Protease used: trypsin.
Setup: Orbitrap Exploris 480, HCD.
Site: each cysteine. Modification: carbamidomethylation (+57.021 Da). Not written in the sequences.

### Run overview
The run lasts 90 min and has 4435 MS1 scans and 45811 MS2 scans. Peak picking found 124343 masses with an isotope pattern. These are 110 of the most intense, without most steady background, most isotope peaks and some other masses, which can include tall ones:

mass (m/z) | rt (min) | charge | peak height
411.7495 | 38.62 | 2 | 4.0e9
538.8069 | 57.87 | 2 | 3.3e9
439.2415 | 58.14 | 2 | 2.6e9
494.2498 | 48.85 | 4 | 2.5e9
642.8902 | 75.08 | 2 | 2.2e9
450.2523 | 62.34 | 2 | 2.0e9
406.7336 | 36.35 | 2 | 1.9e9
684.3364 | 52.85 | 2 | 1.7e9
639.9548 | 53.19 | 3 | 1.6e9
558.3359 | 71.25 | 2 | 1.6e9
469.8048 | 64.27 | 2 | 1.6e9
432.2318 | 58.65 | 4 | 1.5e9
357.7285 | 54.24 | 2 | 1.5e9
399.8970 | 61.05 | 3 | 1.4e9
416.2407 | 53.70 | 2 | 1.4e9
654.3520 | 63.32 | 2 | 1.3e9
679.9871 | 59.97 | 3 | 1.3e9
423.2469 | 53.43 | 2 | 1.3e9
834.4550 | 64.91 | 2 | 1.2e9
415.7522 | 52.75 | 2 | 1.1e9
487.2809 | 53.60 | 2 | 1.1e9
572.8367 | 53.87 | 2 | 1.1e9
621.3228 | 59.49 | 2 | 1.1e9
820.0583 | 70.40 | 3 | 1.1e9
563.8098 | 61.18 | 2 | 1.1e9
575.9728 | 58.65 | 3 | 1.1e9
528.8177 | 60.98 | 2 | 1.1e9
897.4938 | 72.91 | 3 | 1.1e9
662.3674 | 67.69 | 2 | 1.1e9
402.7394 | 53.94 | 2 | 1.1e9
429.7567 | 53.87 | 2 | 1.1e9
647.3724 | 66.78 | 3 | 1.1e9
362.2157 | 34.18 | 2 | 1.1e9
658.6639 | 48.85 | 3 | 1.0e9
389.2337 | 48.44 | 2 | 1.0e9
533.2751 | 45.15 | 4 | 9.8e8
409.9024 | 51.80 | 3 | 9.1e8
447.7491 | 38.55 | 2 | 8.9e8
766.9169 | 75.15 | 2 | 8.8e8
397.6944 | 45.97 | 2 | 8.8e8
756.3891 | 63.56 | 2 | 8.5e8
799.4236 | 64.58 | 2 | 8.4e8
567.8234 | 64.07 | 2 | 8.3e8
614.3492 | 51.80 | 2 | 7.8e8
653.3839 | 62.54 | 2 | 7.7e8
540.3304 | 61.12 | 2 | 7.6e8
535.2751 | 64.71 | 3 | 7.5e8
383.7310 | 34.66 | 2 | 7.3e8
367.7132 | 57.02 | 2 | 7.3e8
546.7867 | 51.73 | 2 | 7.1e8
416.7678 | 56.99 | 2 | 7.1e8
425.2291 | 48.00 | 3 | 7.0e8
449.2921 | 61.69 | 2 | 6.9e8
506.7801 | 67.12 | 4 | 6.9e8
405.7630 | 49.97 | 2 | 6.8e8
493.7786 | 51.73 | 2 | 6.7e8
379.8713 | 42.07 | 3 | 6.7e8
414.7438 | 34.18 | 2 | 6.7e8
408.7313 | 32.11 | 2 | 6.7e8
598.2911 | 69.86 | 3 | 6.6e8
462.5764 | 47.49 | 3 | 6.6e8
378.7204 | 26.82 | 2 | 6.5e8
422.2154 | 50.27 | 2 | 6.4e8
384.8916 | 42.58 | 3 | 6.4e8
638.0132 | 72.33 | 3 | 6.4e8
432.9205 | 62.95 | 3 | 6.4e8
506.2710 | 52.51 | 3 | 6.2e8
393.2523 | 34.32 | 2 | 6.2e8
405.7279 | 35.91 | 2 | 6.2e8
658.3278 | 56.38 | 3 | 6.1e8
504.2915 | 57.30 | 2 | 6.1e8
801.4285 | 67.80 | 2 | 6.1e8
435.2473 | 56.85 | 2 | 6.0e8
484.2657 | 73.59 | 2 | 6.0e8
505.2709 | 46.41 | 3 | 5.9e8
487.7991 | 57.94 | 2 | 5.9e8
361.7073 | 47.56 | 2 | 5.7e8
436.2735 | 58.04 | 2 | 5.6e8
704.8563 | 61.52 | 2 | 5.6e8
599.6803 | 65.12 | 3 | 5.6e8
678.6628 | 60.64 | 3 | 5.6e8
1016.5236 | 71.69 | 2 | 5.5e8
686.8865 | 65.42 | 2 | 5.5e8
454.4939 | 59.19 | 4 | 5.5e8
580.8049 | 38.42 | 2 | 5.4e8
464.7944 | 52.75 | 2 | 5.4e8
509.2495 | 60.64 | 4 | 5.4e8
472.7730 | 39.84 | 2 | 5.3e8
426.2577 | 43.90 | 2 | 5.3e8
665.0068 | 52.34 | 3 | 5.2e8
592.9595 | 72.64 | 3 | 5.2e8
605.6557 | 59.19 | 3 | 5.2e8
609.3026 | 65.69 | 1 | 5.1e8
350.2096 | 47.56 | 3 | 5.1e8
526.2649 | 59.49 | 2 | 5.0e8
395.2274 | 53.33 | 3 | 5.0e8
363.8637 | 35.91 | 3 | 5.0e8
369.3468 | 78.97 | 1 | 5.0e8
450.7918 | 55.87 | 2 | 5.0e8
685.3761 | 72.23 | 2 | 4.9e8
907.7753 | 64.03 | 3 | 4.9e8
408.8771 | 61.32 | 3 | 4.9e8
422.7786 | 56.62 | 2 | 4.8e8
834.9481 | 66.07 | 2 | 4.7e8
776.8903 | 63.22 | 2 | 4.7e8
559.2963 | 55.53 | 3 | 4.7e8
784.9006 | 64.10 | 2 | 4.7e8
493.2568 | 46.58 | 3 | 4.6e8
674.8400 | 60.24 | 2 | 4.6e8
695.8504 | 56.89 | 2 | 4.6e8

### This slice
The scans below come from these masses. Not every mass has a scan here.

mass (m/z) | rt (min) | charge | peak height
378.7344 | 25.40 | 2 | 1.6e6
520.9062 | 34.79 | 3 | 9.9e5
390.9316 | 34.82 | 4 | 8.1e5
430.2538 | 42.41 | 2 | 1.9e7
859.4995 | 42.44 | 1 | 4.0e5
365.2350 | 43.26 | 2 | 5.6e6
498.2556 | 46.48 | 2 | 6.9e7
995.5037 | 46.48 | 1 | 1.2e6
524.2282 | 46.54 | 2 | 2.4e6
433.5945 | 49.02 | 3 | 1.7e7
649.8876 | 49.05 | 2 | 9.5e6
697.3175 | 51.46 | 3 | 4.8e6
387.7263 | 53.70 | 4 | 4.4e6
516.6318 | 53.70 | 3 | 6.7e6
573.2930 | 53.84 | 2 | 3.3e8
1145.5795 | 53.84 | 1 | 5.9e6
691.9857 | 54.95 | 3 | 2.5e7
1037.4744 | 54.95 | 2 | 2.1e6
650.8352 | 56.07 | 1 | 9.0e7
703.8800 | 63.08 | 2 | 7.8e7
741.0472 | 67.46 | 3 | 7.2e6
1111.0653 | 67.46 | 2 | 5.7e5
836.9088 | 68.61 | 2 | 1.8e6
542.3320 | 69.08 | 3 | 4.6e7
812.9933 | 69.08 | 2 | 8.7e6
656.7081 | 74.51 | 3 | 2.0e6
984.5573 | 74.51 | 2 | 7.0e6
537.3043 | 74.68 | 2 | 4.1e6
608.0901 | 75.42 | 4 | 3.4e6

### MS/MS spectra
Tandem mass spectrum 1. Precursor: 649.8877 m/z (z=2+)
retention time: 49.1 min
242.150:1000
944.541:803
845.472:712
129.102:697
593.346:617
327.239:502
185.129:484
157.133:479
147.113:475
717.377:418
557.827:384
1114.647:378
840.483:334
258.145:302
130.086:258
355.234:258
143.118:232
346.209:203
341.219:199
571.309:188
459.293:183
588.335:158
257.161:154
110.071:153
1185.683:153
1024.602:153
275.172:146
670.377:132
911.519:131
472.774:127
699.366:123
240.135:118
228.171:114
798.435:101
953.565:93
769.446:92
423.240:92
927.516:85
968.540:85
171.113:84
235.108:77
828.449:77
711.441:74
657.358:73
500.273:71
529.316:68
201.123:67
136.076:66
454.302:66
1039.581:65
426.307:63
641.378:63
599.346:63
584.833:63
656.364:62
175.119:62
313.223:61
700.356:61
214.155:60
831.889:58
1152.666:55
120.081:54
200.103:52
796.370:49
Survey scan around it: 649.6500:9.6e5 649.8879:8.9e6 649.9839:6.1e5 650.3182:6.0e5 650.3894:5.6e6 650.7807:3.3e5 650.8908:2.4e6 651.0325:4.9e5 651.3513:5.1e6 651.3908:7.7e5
Proposed peptide: IAGIVKEELAQK
Posterior probability: 99%
Peak identities: y1 (147.11); y2 (275.17); y3 (346.21); y4 (459.29); y5 (588.34); y6 (717.38); y7 (845.47); y7 2+ (423.24); y8 (944.54); y8 2+ (472.77); y9 2+ (529.32); y10 (1114.65); y10 2+ (557.83); y11 (1185.68); y11 2+ (593.35); b2 (185.13); b3 (242.15); b4 (355.23); b5 (454.30); b7 (711.44); b8 (840.48); b9 (953.57); b10 (1024.60); b11 (1152.67); y1-H2O (129.10); y1-NH3 (130.09); y2-H2O (257.16); y2-NH3 (258.15); y5-NH3 (571.31); y6-H2O (699.37); y6-NH3 (700.36); y7-NH3 (828.45); y8-NH3 (927.52); y11-NH3 2+ (584.83); a2 (157.13); a3 (214.16); a4 (327.24); a5 (426.31); precursor-NH3 2+ (641.38); int. GI-CO (143.12); int. GI (171.11); int. AQ (200.10); int. VK (228.17); int. AGIV (341.22); int. KEEL (500.27)

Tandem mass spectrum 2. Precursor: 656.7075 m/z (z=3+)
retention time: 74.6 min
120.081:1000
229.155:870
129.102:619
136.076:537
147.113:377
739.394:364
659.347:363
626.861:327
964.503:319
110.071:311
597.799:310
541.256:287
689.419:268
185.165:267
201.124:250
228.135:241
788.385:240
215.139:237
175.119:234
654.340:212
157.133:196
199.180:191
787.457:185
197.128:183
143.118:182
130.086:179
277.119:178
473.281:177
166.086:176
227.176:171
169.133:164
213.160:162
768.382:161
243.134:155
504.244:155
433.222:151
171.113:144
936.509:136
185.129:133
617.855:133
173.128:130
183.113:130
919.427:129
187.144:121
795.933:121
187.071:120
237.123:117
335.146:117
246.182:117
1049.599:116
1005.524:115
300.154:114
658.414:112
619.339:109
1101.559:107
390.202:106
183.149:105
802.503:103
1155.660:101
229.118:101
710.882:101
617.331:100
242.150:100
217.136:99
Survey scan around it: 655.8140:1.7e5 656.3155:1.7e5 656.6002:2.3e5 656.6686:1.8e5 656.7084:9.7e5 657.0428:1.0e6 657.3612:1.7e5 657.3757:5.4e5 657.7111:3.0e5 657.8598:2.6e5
Proposed peptide: LNFEIVPPGTIEIEGIVK
Posterior probability: 99%
Peak identities: y1 (147.11); y2 (246.18); y6 (658.41); y7 (787.46); y11 (1155.66); y12 2+ (626.86); b2 (228.14); b4 (504.24); b5 (617.33); y1-H2O (129.10); y1-NH3 (130.09); y2-NH3 (229.16); y12-H2O 2+ (617.86); int. IEG (300.15); int. FEI (390.20); Imm-F (120.08)

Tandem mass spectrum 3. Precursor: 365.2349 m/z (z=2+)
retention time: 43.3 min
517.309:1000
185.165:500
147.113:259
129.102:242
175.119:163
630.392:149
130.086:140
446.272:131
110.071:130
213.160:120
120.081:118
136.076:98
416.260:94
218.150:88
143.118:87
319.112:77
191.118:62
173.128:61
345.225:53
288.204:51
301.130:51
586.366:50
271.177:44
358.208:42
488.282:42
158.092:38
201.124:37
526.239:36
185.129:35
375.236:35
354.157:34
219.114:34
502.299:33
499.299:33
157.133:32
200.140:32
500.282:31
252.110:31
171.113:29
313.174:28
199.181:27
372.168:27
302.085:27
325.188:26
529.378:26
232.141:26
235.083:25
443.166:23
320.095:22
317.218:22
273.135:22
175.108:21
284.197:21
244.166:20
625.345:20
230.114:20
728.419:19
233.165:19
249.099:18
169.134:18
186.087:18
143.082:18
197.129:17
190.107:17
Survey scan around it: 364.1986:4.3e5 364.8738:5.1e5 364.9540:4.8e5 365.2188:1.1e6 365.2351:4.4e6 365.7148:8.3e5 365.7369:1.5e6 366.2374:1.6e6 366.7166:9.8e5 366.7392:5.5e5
Proposed peptide: VIAASIR
Posterior probability: 95%
Peak identities: y1 (175.12); y2 (288.20); y3 (375.24); y4 (446.27); y5 (517.31); y6 (630.39); b2 (213.16); b3 (284.20); y1-NH3 (158.09); y2-NH3 (271.18); y3-NH3 (358.21); y5-H2O (499.30); y5-NH3 (500.28); a2 (185.17); int. AA (143.08); int. IA-CO (157.13); int. SI-CO (173.13); int. IA (185.13); int. SI (201.12); int. AAS (230.11)

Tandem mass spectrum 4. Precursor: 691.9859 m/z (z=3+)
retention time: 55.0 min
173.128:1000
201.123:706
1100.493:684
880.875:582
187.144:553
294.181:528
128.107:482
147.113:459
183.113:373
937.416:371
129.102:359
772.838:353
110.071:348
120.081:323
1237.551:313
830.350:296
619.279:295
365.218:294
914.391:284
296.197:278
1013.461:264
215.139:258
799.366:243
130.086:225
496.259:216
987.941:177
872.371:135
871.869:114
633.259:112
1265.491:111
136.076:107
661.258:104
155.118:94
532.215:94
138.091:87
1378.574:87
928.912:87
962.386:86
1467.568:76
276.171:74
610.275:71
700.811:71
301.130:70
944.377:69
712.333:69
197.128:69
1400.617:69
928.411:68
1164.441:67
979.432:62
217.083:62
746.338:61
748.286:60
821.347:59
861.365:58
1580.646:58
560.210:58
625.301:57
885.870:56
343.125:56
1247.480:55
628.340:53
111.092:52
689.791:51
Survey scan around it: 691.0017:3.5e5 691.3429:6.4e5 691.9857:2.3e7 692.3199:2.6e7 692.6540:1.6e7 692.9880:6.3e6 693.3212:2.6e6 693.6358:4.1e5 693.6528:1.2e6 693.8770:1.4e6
Proposed peptide: VTLTDGSYHSVDSSEMAFK
Posterior probability: 99%
Peak identities: y1 (147.11); y2 (294.18); y3 (365.22); y3 2+ (183.11); y4 (496.26); y5 (625.30); y6 (712.33); y7 (799.37); y8 (914.39); y9 (1013.46); y10 (1100.49); y11 (1237.55); y11 2+ (619.28); y12 (1400.62); y12 2+ (700.81); y14 2+ (772.84); y15 2+ (830.35); y16 2+ (880.88); y17 2+ (937.42); y18 2+ (987.94); b2 (201.12); y1-H2O (129.10); y1-NH3 (130.09); y2-H2O (276.17); y11-H2O 2+ (610.28); y15-H2O 2+ (821.35); y16-H2O 2+ (871.87); y17-H2O 2+ (928.41); y17-NH3 2+ (928.91); y18-NH3 2+ (979.43); b3-H2O (296.20); a2 (173.13); int. TL-CO (187.14); int. TL-H2O (197.13); int. TL (215.14); int. TD (217.08); int. YH (301.13); Imm-H (110.07); Imm-F (120.08); Imm-Y (136.08); y16-H2O 2+ isotope (872.37)

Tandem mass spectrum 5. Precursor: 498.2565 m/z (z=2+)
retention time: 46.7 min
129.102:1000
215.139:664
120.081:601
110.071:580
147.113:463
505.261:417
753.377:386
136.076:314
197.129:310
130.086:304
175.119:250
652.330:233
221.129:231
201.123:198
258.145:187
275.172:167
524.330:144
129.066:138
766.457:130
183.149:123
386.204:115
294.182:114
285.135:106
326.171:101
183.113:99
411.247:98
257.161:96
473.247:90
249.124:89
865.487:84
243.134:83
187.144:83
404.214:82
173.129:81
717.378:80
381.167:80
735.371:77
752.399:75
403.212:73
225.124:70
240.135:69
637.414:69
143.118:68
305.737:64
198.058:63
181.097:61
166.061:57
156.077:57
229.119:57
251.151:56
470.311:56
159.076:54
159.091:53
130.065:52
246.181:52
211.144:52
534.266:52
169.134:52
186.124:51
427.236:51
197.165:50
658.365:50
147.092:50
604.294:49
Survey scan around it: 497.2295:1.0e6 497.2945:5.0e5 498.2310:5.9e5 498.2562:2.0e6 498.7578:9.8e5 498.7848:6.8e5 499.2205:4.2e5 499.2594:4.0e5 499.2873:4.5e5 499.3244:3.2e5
Proposed peptide: EITFTEQK
Posterior probability: 98%
Peak identities: y1 (147.11); y2 (275.17); y3 (404.21); y4 (505.26); y5 (652.33); y6 (753.38); b2 (243.13); y1-H2O (129.10); y1-NH3 (130.09); y2-H2O (257.16); y2-NH3 (258.15); y3-H2O (386.20); y6-H2O (735.37); b2-H2O (225.12); b3-H2O (326.17); a2 (215.14); int. TF-CO (221.13); int. TF (249.12); Imm-F (120.08)

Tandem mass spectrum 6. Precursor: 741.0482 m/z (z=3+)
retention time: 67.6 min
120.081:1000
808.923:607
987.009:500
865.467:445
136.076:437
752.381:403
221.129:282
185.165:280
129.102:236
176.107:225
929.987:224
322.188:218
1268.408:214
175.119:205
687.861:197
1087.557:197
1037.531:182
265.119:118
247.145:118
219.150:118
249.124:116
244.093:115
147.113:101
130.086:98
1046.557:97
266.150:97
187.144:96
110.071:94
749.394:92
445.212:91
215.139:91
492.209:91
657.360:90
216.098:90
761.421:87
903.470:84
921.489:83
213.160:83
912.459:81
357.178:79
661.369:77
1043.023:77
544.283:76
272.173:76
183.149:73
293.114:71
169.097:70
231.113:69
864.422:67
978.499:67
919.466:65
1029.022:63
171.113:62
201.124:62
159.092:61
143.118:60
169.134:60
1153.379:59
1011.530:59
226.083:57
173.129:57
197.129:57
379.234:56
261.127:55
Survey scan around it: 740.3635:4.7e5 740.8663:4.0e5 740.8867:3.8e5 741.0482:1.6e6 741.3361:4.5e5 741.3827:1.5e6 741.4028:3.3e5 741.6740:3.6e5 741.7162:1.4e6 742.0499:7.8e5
Proposed peptide: FTNELIESIRDQNPIEFR
Posterior probability: 99%
Peak identities: y1 (175.12); y2 (322.19); y5 (661.37); y7 (903.47); y11 2+ (687.86); y12 2+ (752.38); y13 2+ (808.92); y14 2+ (865.47); y15 2+ (929.99); y16 2+ (987.01); y17 2+ (1037.53); b2 (249.12); b4 (492.21); y16-NH3 2+ (978.50); y17-NH3 2+ (1029.02); b2-H2O (231.11); a2 (221.13); int. SI-CO (173.13); int. SI (201.12); int. TN (216.10); int. NE-H2O (226.08); int. NE (244.09); int. NEL (357.18); Imm-F (120.08)

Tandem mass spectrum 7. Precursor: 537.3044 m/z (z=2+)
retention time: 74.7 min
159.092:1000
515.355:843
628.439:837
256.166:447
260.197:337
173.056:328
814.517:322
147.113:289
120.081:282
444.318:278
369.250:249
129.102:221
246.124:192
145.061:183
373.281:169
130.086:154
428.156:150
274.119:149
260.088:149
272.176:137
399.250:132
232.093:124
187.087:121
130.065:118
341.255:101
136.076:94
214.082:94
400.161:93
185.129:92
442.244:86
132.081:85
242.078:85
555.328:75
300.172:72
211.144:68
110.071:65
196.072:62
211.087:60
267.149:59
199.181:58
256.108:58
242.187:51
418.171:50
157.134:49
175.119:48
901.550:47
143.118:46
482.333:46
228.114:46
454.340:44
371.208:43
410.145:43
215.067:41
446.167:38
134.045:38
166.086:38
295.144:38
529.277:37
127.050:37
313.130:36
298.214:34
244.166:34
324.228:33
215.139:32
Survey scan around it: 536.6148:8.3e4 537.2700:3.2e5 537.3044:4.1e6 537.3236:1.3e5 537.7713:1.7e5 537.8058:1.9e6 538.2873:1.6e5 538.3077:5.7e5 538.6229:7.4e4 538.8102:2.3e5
Proposed peptide: DGSWIAALLK
Posterior probability: 99%
Peak identities: y1 (147.11); y2 (260.20); y3 (373.28); y4 (444.32); y5 (515.36); y6 (628.44); y7 (814.52); y8 (901.55); b2 (173.06); b3 (260.09); b4 (446.17); y1-H2O (129.10); y1-NH3 (130.09); y2-H2O (242.19); y7-NH3 2+ (399.25); b3-H2O (242.08); b4-H2O (428.16); a2 (145.06); a3 (232.09); a4 (418.17); int. IA-CO (157.13); int. IA (185.13); int. SW-CO (246.12); int. SW-H2O (256.11); int. IAA (256.17); int. WI-CO (272.18); int. SW (274.12); int. ALL (298.21); int. WI (300.17); int. IAAL (369.25); int. WIA (371.21); int. WIAA (442.24); Imm-W (159.09)

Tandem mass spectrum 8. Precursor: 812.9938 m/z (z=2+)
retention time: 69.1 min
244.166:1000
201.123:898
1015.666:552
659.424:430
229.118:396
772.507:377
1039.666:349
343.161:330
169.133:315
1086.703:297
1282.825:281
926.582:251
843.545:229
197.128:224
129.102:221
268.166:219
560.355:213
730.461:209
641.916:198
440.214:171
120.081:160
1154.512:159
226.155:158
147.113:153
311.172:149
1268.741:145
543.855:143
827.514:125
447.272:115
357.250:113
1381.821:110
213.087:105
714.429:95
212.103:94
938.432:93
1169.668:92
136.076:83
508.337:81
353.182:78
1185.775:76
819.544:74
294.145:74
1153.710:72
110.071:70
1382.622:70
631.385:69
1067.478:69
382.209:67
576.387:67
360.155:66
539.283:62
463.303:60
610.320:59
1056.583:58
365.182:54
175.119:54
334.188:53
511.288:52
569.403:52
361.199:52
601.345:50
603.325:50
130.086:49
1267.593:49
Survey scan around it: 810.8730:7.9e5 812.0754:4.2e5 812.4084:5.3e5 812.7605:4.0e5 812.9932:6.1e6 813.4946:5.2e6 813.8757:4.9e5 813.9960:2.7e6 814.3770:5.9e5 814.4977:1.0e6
Proposed peptide: DINPVAPVHLLVIPK
Posterior probability: 65%
Not ruled out: DINPVAPVHILVIPK, 30%
These differ only by I and L, which have the same mass.
Peak identities, taking the likeliest candidate: y1 (147.11); y2 (244.17); y3 (357.25); y5 (569.40); y7 (819.54); y9 (1015.67); y9 2+ (508.34); y10 (1086.70); y10 2+ (543.86); y11 (1185.78); y12 (1282.83); y12 2+ (641.92); b2 (229.12); b3 (343.16); b4 (440.21); b5 (539.28); b6 (610.32); b10 (1056.58); b11 (1169.67); b12 (1268.74); b13 (1381.82); y1-H2O (129.10); y1-NH3 (130.09); y2-H2O (226.16); a2 (201.12); a5 (511.29); int. PV-CO (169.13); int. PV (197.13); int. NP (212.10); int. PVA (268.17); int. NPV (311.17); int. PVH (334.19); int. NPVA (382.21); int. PVHL (447.27); int. VHLL (463.30); int. PVHLL (560.36); int. PVAPVH (601.35); int. PVHLLV (659.42); Imm-H (110.07)
Looks chimeric with: FPDLSEGYDLEWR (2+), giving y1 (175.12); b3 (360.16); y2 (361.20); y4 (603.33); y7 (938.43); y8 (1067.48); y9 (1154.51); y10 (1267.59); y11 (1382.62)

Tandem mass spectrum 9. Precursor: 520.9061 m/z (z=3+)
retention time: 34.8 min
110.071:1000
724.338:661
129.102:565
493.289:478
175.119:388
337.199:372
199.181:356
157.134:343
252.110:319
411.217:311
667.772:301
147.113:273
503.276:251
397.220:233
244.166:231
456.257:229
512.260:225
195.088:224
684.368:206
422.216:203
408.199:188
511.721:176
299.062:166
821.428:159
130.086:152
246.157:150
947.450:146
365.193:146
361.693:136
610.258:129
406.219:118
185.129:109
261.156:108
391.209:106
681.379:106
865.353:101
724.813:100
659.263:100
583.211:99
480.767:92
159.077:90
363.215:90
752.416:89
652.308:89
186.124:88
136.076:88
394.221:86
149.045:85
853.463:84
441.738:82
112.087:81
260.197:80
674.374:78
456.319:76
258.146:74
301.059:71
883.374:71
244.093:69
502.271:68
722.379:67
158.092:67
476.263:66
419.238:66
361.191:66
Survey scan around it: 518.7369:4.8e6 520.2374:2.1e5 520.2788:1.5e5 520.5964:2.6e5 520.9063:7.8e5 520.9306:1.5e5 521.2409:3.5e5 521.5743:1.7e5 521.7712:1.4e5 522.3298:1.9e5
Proposed peptide: LLDDENHPDHEAR
Posterior probability: 99%
Peak identities: y1 (175.12); y2 (246.16); y4 (512.26); y6 (724.34); y10 2+ (610.26); y11 2+ (667.77); y1-NH3 (158.09); y11-NH3 2+ (659.26); a2 (199.18); Imm-H (110.07); Imm-R-NH3 (112.09)

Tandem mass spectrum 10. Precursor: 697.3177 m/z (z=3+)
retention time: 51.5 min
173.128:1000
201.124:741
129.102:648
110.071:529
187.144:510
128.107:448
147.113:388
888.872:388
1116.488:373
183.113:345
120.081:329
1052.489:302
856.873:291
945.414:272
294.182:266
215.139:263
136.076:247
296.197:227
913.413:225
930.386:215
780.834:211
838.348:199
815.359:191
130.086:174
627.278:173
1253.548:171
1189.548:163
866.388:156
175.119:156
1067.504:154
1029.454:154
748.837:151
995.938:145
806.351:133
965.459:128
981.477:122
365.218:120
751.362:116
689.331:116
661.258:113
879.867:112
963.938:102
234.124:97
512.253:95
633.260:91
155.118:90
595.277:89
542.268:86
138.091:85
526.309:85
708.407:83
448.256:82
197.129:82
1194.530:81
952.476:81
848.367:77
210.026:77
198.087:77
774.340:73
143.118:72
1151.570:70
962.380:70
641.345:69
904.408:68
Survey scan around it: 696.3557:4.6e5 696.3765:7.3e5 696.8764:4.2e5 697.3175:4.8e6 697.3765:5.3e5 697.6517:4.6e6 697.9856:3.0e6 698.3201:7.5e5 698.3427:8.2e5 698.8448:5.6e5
Against scan 4, this peptide measures about 16.00 Da heavier. The peaks in common include scan 4's b2, y1, y2, y3 and y3 2+. Moved by the same mass: scan 4's y4 to 512.25, y7 to 815.36, y8 to 930.39, y9 to 1029.45, y10 to 1116.49.
Proposed peptide: VTLTDGSYHSVDSSEM(ox)AFK
Posterior probability: 99%
Peak identities: y1 (147.11); y2 (294.18); y3 (365.22); y3 2+ (183.11); y4 (512.25); y7 (815.36); y8 (930.39); y9 (1029.45); y10 (1116.49); y11 (1253.55); y11 2+ (627.28); y14 2+ (780.83); y15 2+ (838.35); y16 2+ (888.87); y17 2+ (945.41); y18 2+ (995.94); b2 (201.12); y1-H2O (129.10); y1-NH3 (130.09); y4-CH4SO (448.26); y7-CH4SO (751.36); y8-CH4SO (866.39); y9-CH4SO (965.46); y10-CH4SO (1052.49); y11-CH4SO (1189.55); y11-CH4SO 2+ (595.28); y14-CH4SO 2+ (748.84); y15-CH4SO 2+ (806.35); y16-CH4SO 2+ (856.87); y16-H2O 2+ (879.87); y17-CH4SO 2+ (913.41); y18-CH4SO 2+ (963.94); b3-H2O (296.20); a2 (173.13); int. TL-CO (187.14); int. TL-H2O (197.13); int. TL (215.14); Imm-H (110.07); Imm-F (120.08); Imm-Y (136.08)

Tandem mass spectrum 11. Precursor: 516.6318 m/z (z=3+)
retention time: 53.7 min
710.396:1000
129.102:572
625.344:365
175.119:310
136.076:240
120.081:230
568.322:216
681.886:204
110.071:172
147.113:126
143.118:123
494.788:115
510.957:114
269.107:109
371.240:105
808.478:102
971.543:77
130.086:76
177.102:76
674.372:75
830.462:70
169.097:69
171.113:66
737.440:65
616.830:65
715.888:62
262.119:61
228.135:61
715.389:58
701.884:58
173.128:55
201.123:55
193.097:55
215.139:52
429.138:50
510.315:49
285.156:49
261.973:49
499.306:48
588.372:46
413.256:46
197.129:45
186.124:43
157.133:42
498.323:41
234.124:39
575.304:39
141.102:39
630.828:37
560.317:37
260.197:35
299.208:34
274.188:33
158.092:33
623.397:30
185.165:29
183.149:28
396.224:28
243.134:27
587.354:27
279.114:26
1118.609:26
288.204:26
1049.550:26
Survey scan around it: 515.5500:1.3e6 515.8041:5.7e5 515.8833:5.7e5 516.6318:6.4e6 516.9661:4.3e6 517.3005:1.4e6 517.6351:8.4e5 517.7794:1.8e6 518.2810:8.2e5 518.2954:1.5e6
Proposed peptide: KGLNFYANIRPVR
Posterior probability: 99%
Peak identities: y1 (175.12); y2 (274.19); y3 (371.24); y8 2+ (494.79); y9 2+ (568.32); y10 2+ (625.34); y11 2+ (681.89); y12 2+ (710.40); b2 (186.12); b3 (299.21); b5 (560.32); y1-NH3 (158.09); y4-NH3 (510.32); y5-NH3 (623.40); y6-NH3 (737.44); y7-NH3 (808.48); y8-NH3 (971.54); y9-NH3 (1118.61); y10-NH3 2+ (616.83); y12-NH3 2+ (701.88); b2-NH3 (169.10); b3-H2O 2+ (141.10); b4-NH3 (396.22); precursor-NH3 3+ (510.96); int. GL-CO (143.12); int. GL (171.11); int. PV (197.13); int. LN (228.14); int. NF-CO (234.12); int. NF (262.12); int. GLN (285.16); Imm-F (120.08); Imm-Y (136.08)

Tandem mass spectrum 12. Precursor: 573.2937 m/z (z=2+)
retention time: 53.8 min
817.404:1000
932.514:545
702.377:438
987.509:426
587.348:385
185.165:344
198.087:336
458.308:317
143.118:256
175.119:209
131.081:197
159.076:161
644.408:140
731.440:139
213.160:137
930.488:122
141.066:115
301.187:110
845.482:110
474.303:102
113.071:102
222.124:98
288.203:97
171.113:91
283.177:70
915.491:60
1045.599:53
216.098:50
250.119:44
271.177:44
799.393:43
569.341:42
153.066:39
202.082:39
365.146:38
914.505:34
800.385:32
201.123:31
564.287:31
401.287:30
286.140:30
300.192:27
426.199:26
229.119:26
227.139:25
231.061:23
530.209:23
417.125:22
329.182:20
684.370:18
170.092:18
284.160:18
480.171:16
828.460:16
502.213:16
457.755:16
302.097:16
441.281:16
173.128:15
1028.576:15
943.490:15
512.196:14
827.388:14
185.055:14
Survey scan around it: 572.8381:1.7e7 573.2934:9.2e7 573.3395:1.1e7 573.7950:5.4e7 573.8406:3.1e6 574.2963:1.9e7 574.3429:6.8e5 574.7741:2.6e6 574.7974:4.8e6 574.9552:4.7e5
Proposed peptide: GTGLDDEGLIR
Posterior probability: 99%
Peak identities: y1 (175.12); y2 (288.20); y3 (401.29); y4 (458.31); y5 (587.35); y6 (702.38); y7 (817.40); y8 (930.49); y9 (987.51); b2 (159.08); b3 (216.10); b4 (329.18); y2-NH3 (271.18); y4-NH3 (441.28); y5-H2O (569.34); y6-H2O (684.37); y7-H2O (799.39); y7-NH3 (800.39); b2-H2O (141.07); b3-H2O (198.09); b5-H2O (426.20); a2 (131.08); a4 (301.19); precursor-H2O 2+ (564.29); int. GL-CO (143.12); int. GL (171.11); int. LD-CO (201.12); int. LD (229.12); int. DD (231.06); int. GLD (286.14); int. DEG (302.10); int. DDEG (417.13)
Looks chimeric with: VLSNSGISVIR (2+), giving b2 (213.16); b3 (300.19); y4 (474.30); y6 (644.41); y7 (731.44); y8 (845.48); y9 (932.51); y10 (1045.60)

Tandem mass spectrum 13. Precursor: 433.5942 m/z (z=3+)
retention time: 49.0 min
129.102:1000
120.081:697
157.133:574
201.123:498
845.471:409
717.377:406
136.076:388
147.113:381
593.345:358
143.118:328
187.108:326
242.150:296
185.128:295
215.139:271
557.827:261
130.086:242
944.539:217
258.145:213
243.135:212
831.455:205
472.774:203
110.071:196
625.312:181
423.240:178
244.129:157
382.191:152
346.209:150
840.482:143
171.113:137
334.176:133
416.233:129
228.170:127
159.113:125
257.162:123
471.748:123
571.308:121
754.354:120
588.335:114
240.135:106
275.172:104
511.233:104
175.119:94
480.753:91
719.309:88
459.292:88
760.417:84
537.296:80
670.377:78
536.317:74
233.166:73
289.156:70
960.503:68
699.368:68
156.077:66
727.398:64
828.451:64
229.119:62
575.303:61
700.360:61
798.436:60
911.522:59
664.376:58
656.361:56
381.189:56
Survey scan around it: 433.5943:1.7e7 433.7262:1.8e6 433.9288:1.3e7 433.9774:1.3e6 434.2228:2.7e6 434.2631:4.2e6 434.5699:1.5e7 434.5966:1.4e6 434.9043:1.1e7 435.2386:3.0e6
Same neutral mass as scan 1, in a different charge state and at about the same time. Shared peaks include that scan's y5, y6, y7, y7 2+, y8, y8 2+, y10 2+ and y11 2+.
Proposed peptide: IAGIVKEELAQK
Posterior probability: 99%
Peak identities: y1 (147.11); y2 (275.17); y3 (346.21); y4 (459.29); y5 (588.34); y6 (717.38); y7 (845.47); y7 2+ (423.24); y8 (944.54); y8 2+ (472.77); y10 2+ (557.83); y11 2+ (593.35); b2 (185.13); b3 (242.15); b8 (840.48); y1-H2O (129.10); y1-NH3 (130.09); y2-H2O (257.16); y2-NH3 (258.15); y5-NH3 (571.31); y6-H2O (699.37); y7-NH3 (828.45); a2 (157.13); int. GI-CO (143.12); int. GI (171.11); int. EL-CO (215.14); int. VK (228.17); int. EL (243.14)

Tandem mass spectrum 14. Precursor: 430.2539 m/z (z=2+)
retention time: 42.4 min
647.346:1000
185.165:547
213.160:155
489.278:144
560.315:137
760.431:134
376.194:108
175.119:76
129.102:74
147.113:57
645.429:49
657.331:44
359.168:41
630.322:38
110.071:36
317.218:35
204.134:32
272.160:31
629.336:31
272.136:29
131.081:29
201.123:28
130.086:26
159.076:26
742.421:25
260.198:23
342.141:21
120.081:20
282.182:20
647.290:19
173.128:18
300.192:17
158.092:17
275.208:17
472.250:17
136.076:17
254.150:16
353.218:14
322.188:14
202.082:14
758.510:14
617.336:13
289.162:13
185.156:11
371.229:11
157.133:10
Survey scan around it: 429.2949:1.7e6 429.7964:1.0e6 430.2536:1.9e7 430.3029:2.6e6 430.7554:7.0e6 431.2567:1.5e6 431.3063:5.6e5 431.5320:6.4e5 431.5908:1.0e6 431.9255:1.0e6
Proposed peptide: VLSAISNR
Posterior probability: 99%
Peak identities: y1 (175.12); y2 (289.16); y3 (376.19); y4 (489.28); y5 (560.32); y6 (647.35); y7 (760.43); b2 (213.16); b3 (300.19); b4 (371.23); y1-NH3 (158.09); y2-NH3 (272.14); y3-NH3 (359.17); y4-NH3 (472.25); y6-H2O (629.34); y6-NH3 (630.32); y7-H2O (742.42); b3-H2O (282.18); b4-H2O (353.22); a2 (185.17); int. SA-CO (131.08); int. SA (159.08); int. LS-CO (173.13); int. LS (201.12); int. SN (202.08); int. LSA-H2O (254.15); int. LSA (272.16)

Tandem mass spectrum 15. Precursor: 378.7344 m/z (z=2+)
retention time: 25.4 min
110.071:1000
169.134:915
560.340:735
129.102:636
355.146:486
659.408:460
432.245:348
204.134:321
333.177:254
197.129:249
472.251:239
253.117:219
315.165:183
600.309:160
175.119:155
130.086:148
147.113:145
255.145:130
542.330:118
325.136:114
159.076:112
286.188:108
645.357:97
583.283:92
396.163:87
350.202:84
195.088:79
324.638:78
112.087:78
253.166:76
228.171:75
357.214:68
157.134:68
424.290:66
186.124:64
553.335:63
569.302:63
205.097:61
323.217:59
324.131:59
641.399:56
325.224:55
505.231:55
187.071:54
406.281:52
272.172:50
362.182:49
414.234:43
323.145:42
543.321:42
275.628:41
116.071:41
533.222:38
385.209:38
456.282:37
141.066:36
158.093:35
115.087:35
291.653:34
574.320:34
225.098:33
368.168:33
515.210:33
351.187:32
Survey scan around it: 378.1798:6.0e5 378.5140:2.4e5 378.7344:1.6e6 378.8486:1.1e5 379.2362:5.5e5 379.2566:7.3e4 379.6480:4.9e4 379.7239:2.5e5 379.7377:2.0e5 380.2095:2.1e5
Proposed peptide: PVKVEGK
Posterior probability: 99%
Peak identities: y1 (147.11); y2 (204.13); y3 (333.18); y4 (432.25); y5 (560.34); y6 (659.41); b2 (197.13); b3 (325.22); b4 (424.29); b5 (553.34); y1-H2O (129.10); y1-NH3 (130.09); y2-H2O (186.12); y3-H2O (315.17); y4-H2O (414.23); y5-H2O (542.33); y6-H2O (641.40); b4-H2O (406.28); a2 (169.13); int. EG-CO (159.08); int. EG (187.07); int. VK (228.17); int. KVE (357.21); int. VKVE (456.28)

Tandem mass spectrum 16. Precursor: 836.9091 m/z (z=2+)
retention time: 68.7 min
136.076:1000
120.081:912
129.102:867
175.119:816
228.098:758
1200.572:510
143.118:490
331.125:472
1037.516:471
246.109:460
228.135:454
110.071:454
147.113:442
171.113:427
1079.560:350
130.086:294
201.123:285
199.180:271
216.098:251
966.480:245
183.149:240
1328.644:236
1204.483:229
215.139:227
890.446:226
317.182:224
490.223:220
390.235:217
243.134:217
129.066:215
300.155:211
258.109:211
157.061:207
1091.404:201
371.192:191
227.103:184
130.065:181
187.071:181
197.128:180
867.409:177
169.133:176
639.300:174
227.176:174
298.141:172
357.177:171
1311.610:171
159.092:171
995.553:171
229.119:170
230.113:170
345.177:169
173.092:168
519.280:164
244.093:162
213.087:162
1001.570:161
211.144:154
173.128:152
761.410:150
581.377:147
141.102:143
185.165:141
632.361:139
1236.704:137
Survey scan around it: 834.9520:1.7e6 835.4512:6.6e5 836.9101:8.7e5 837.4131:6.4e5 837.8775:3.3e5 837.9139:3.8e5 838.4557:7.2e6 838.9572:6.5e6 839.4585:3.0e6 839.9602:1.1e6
Proposed peptide: SSAVQYFEELETAAK
Posterior probability: 99%
Peak identities: y1 (147.11); y4 (390.24); y5 (519.28); y6 (632.36); y7 (761.41); y8 (890.45); y9 (1037.52); y10 (1200.57); y11 (1328.64); b3 (246.11); b4 (345.18); y1-H2O (129.10); y1-NH3 (130.09); y2-NH3 (201.12); y11-NH3 (1311.61); b2-H2O (157.06); b3-H2O (228.10); a4 (317.18); Imm-F (120.08); Imm-Y (136.08)

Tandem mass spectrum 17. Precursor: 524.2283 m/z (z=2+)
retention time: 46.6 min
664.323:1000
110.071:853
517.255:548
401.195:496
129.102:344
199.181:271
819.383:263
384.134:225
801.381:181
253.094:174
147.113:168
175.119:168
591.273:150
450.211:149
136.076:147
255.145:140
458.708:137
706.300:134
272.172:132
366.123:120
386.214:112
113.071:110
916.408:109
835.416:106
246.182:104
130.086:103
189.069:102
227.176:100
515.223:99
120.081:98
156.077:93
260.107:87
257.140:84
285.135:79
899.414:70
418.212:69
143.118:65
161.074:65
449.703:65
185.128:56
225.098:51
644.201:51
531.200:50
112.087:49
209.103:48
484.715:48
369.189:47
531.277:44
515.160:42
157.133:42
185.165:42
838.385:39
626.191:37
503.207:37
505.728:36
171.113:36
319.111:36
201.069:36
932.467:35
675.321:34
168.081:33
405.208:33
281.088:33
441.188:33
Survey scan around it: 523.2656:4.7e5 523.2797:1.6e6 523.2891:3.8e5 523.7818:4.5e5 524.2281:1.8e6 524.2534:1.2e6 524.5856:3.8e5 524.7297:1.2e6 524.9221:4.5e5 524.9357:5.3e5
Proposed peptide: MDHFMNPR
Posterior probability: 99%
Peak identities: y1 (175.12); y2 (272.17); y3 (386.21); y4 (517.26); y5 (664.32); y6 (801.38); y6 2+ (401.20); y7 (916.41); y7 2+ (458.71); b3 (384.13); b4 (531.20); y2-NH3 (255.15); y3-NH3 (369.19); y7-H2O 2+ (449.70); b3-H2O (366.12); a4 (503.21); precursor-H2O 2+ (515.22); int. DH-CO (225.10); int. DH (253.09); int. HF-CO (257.14); int. HF (285.14); Imm-H (110.07); Imm-R-NH3 (112.09); Imm-F (120.08)

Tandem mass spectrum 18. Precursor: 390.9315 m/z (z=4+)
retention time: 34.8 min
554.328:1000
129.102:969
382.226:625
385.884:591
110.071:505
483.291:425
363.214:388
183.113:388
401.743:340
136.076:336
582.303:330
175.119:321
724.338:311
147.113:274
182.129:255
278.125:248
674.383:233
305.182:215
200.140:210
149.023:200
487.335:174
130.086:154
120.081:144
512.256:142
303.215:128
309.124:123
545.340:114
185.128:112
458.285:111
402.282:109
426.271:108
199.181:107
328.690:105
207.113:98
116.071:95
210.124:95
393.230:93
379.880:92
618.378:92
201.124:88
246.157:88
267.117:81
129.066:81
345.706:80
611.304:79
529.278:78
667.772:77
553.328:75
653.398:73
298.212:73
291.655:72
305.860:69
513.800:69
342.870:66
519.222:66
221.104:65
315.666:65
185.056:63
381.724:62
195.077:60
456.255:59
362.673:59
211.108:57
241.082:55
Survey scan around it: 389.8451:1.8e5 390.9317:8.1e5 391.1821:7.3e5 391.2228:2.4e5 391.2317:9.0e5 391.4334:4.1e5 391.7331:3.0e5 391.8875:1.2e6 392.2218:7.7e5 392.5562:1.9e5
The same neutral mass as scan 9, at another charge and at about the same time. Recurring here: scan 9's y1, y2, y4, y6 and y11 2+.
Proposed peptide: LLDDENHPDHEAR
Posterior probability: 80%
Peak identities: y1 (175.12); y2 (246.16); y4 (512.26); y6 (724.34); y6 2+ (362.67); y11 2+ (667.77); a2 (199.18); Imm-H (110.07)

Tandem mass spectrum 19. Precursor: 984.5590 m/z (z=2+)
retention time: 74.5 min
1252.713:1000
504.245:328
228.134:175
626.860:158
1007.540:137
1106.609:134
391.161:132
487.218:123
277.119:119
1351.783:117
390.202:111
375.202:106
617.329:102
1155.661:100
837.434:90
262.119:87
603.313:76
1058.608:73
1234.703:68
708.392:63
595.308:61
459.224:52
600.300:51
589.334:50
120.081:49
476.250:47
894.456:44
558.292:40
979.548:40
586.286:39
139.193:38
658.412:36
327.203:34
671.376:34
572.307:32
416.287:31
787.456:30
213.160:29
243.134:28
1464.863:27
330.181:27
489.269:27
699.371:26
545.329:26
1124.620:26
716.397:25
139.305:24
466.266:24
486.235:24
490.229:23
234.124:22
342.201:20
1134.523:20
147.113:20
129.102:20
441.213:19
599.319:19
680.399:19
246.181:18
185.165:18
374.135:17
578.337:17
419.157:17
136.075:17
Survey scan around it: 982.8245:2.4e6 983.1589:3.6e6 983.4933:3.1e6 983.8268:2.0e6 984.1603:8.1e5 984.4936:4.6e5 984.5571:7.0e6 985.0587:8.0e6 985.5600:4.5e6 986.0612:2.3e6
The same neutral mass as scan 2, in a different charge state and at about the same time. The peaks in common include scan 2's b4, b5, y1, y2, y6, y7, y11 and y12 2+.
Proposed peptide: LNFEIVPPGTIEIEGIVK
Posterior probability: 99%
Peak identities: y1 (147.11); y2 (246.18); y4 (416.29); y5 (545.33); y6 (658.41); y7 (787.46); y10 (1058.61); y11 (1155.66); y11 2+ (578.34); y12 (1252.71); y12 2+ (626.86); y13 (1351.78); y14 (1464.86); b2 (228.13); b3 (375.20); b4 (504.25); b5 (617.33); b6 (716.40); y1-H2O (129.10); y12-H2O (1234.70); b4-H2O (486.24); b4-NH3 (487.22); b5-H2O (599.32); b5-NH3 (600.30); b6-NH3 (699.37); a4 (476.25); a5 (589.33); int. IV-CO (185.17); int. IV (213.16); int. NF-CO (234.12); int. EI (243.13); int. NF (262.12); int. FE (277.12); int. EIV (342.20); int. FEI (390.20); int. NFE (391.16); int. PPGTI (466.27); int. FEIV (489.27); int. PPGTIE (595.31); Imm-F (120.08)

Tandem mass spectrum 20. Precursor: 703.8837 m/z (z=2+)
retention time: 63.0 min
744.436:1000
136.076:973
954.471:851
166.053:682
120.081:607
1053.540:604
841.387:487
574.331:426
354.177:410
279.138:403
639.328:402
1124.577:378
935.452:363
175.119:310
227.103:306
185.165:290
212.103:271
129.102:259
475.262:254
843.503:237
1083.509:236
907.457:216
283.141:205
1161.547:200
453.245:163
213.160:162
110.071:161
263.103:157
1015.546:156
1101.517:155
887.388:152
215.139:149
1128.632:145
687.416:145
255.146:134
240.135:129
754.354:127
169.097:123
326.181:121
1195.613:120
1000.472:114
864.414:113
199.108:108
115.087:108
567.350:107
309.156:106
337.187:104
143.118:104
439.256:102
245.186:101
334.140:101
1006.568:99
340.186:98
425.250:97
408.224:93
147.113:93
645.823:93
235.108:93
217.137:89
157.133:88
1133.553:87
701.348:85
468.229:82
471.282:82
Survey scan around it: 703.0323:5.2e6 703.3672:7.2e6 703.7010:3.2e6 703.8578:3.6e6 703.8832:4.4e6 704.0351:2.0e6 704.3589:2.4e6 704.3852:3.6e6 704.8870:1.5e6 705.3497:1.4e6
Proposed peptide: VLEGYKPDLIIM(ox)
Posterior probability: 40%
Peak identities: y1 (166.05); y2 (279.14); b2 (213.16); b9 (1015.55); b10 (1128.63); y2-CH4SO (215.14); a2 (185.17); int. PDLI (439.26); Imm-Y (136.08)

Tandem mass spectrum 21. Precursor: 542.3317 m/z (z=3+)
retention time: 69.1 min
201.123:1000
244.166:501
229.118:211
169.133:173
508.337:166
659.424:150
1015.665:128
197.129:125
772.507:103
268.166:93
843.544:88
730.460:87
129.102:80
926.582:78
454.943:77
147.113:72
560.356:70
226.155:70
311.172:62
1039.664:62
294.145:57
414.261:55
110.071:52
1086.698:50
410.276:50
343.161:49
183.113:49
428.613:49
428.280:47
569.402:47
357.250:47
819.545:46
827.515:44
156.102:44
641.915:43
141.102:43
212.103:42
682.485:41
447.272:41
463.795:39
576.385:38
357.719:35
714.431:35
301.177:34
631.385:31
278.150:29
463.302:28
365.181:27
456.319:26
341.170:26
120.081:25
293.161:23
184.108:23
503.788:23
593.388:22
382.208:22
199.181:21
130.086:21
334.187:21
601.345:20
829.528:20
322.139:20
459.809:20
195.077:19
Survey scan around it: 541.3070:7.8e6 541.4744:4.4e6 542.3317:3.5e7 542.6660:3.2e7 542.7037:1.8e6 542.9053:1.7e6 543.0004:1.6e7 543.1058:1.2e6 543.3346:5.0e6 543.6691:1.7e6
Proposed peptide: DINPVAPVHLLVIPK
Posterior probability: 65%
Not ruled out: DINPVAPVHILVIPK, 30%
These differ only by I and L, which have the same mass.
Peak identities, taking the likeliest candidate: y1 (147.11); y2 (244.17); y3 (357.25); y4 (456.32); y5 (569.40); y6 (682.49); y7 (819.55); y7 2+ (410.28); y8 2+ (459.81); y9 (1015.67); y9 2+ (508.34); y10 (1086.70); y11 2+ (593.39); y12 2+ (641.92); y12 3+ (428.28); b2 (229.12); b3 (343.16); y1-H2O (129.10); y1-NH3 (130.09); y2-H2O (226.16); a2 (201.12); int. PV-CO (169.13); int. NP-CO (184.11); int. PV (197.13); int. NP (212.10); int. PVA (268.17); int. NPV (311.17); int. PVH (334.19); int. NPVA (382.21); int. PVHL (447.27); int. VHLL (463.30); int. PVHLL (560.36); int. PVAPVH (601.35); int. PVHLLV (659.42); Imm-H (110.07); y12 3+ isotope (428.61)

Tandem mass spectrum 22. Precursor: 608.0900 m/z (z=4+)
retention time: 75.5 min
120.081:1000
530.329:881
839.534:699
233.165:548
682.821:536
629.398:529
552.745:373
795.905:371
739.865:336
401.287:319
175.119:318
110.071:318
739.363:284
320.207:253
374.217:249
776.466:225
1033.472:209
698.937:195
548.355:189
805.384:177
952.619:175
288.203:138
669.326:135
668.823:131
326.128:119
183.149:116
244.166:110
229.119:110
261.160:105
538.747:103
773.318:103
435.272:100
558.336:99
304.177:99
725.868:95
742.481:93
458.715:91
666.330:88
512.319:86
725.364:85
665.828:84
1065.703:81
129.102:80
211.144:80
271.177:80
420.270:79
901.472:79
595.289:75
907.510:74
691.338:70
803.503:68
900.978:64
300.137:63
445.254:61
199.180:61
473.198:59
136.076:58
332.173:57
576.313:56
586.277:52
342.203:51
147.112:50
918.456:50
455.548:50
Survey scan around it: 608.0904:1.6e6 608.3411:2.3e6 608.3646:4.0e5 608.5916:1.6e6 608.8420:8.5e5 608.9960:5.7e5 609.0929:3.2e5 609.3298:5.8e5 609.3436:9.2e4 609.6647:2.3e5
Proposed peptide: FIGMHFWNPPHIIPLVELIR
Posterior probability: 99%
Peak identities: y1 (175.12); y2 (288.20); y3 (401.29); y4 (530.33); y5 (629.40); y6 (742.48); y7 (839.53); y7 2+ (420.27); y8 (952.62); y9 (1065.70); y12 2+ (698.94); b2 (261.16); b5 (586.28); b8 (1033.47); b11 2+ (682.82); b11 3+ (455.55); b12 2+ (739.36); b13 2+ (795.91); b15 2+ (900.98); y2-NH3 (271.18); y4-H2O (512.32); a2 (233.17); int. IP-CO (183.15); int. IP (211.14); int. VE (229.12); int. GMH (326.13); int. PPH (332.17); int. LVE (342.20); int. PPHI (445.25); int. GMHF (473.20); int. PPHII (558.34); Imm-H (110.07); Imm-F (120.08); b12 2+ isotope (739.87); b15 2+ isotope (901.47)
Looks chimeric with: HAILIIDMLNDFANPK (3+), giving y1 (147.11); y2 (244.17); b4 (435.27); b5 (548.36); y5 (576.31); y6 (691.34); b7 (776.47); y7 (805.38); b8 (907.51)

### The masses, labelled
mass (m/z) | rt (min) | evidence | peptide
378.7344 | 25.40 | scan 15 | PVKVEGK
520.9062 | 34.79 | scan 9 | LLDDENHPDHEAR
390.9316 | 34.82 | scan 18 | LLDDENHPDHEAR (uncertain)
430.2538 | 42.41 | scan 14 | VLSAISNR
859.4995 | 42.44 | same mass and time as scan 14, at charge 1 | VLSAISNR
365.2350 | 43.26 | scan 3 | VIAASIR
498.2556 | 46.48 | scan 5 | EITFTEQK
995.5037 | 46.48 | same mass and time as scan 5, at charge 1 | EITFTEQK
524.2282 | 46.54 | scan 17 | MDHFMNPR
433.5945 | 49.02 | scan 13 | IAGIVKEELAQK
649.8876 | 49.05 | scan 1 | IAGIVKEELAQK
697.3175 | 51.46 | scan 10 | VTLTDGSYHSVDSSEM(ox)AFK
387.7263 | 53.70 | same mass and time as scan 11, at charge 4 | KGLNFYANIRPVR
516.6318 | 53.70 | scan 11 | KGLNFYANIRPVR
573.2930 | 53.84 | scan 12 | GTGLDDEGLIR
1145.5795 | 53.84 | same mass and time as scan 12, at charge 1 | GTGLDDEGLIR
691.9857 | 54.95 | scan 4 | VTLTDGSYHSVDSSEMAFK
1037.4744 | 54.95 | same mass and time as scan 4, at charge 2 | VTLTDGSYHSVDSSEMAFK
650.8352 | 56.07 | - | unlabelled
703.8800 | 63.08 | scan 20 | VLEGYKPDLIIM(ox) (only a guess)
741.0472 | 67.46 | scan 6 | FTNELIESIRDQNPIEFR
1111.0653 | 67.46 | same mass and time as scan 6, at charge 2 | FTNELIESIRDQNPIEFR
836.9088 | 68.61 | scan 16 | SSAVQYFEELETAAK
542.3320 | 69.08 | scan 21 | DINPVAPVHLLVIPK (I or L uncertain)
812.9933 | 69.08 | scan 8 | DINPVAPVHLLVIPK (I or L uncertain)
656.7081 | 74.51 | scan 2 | LNFEIVPPGTIEIEGIVK
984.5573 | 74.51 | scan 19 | LNFEIVPPGTIEIEGIVK
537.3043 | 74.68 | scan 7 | DGSWIAALLK
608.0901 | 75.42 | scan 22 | FIGMHFWNPPHIIPLVELIR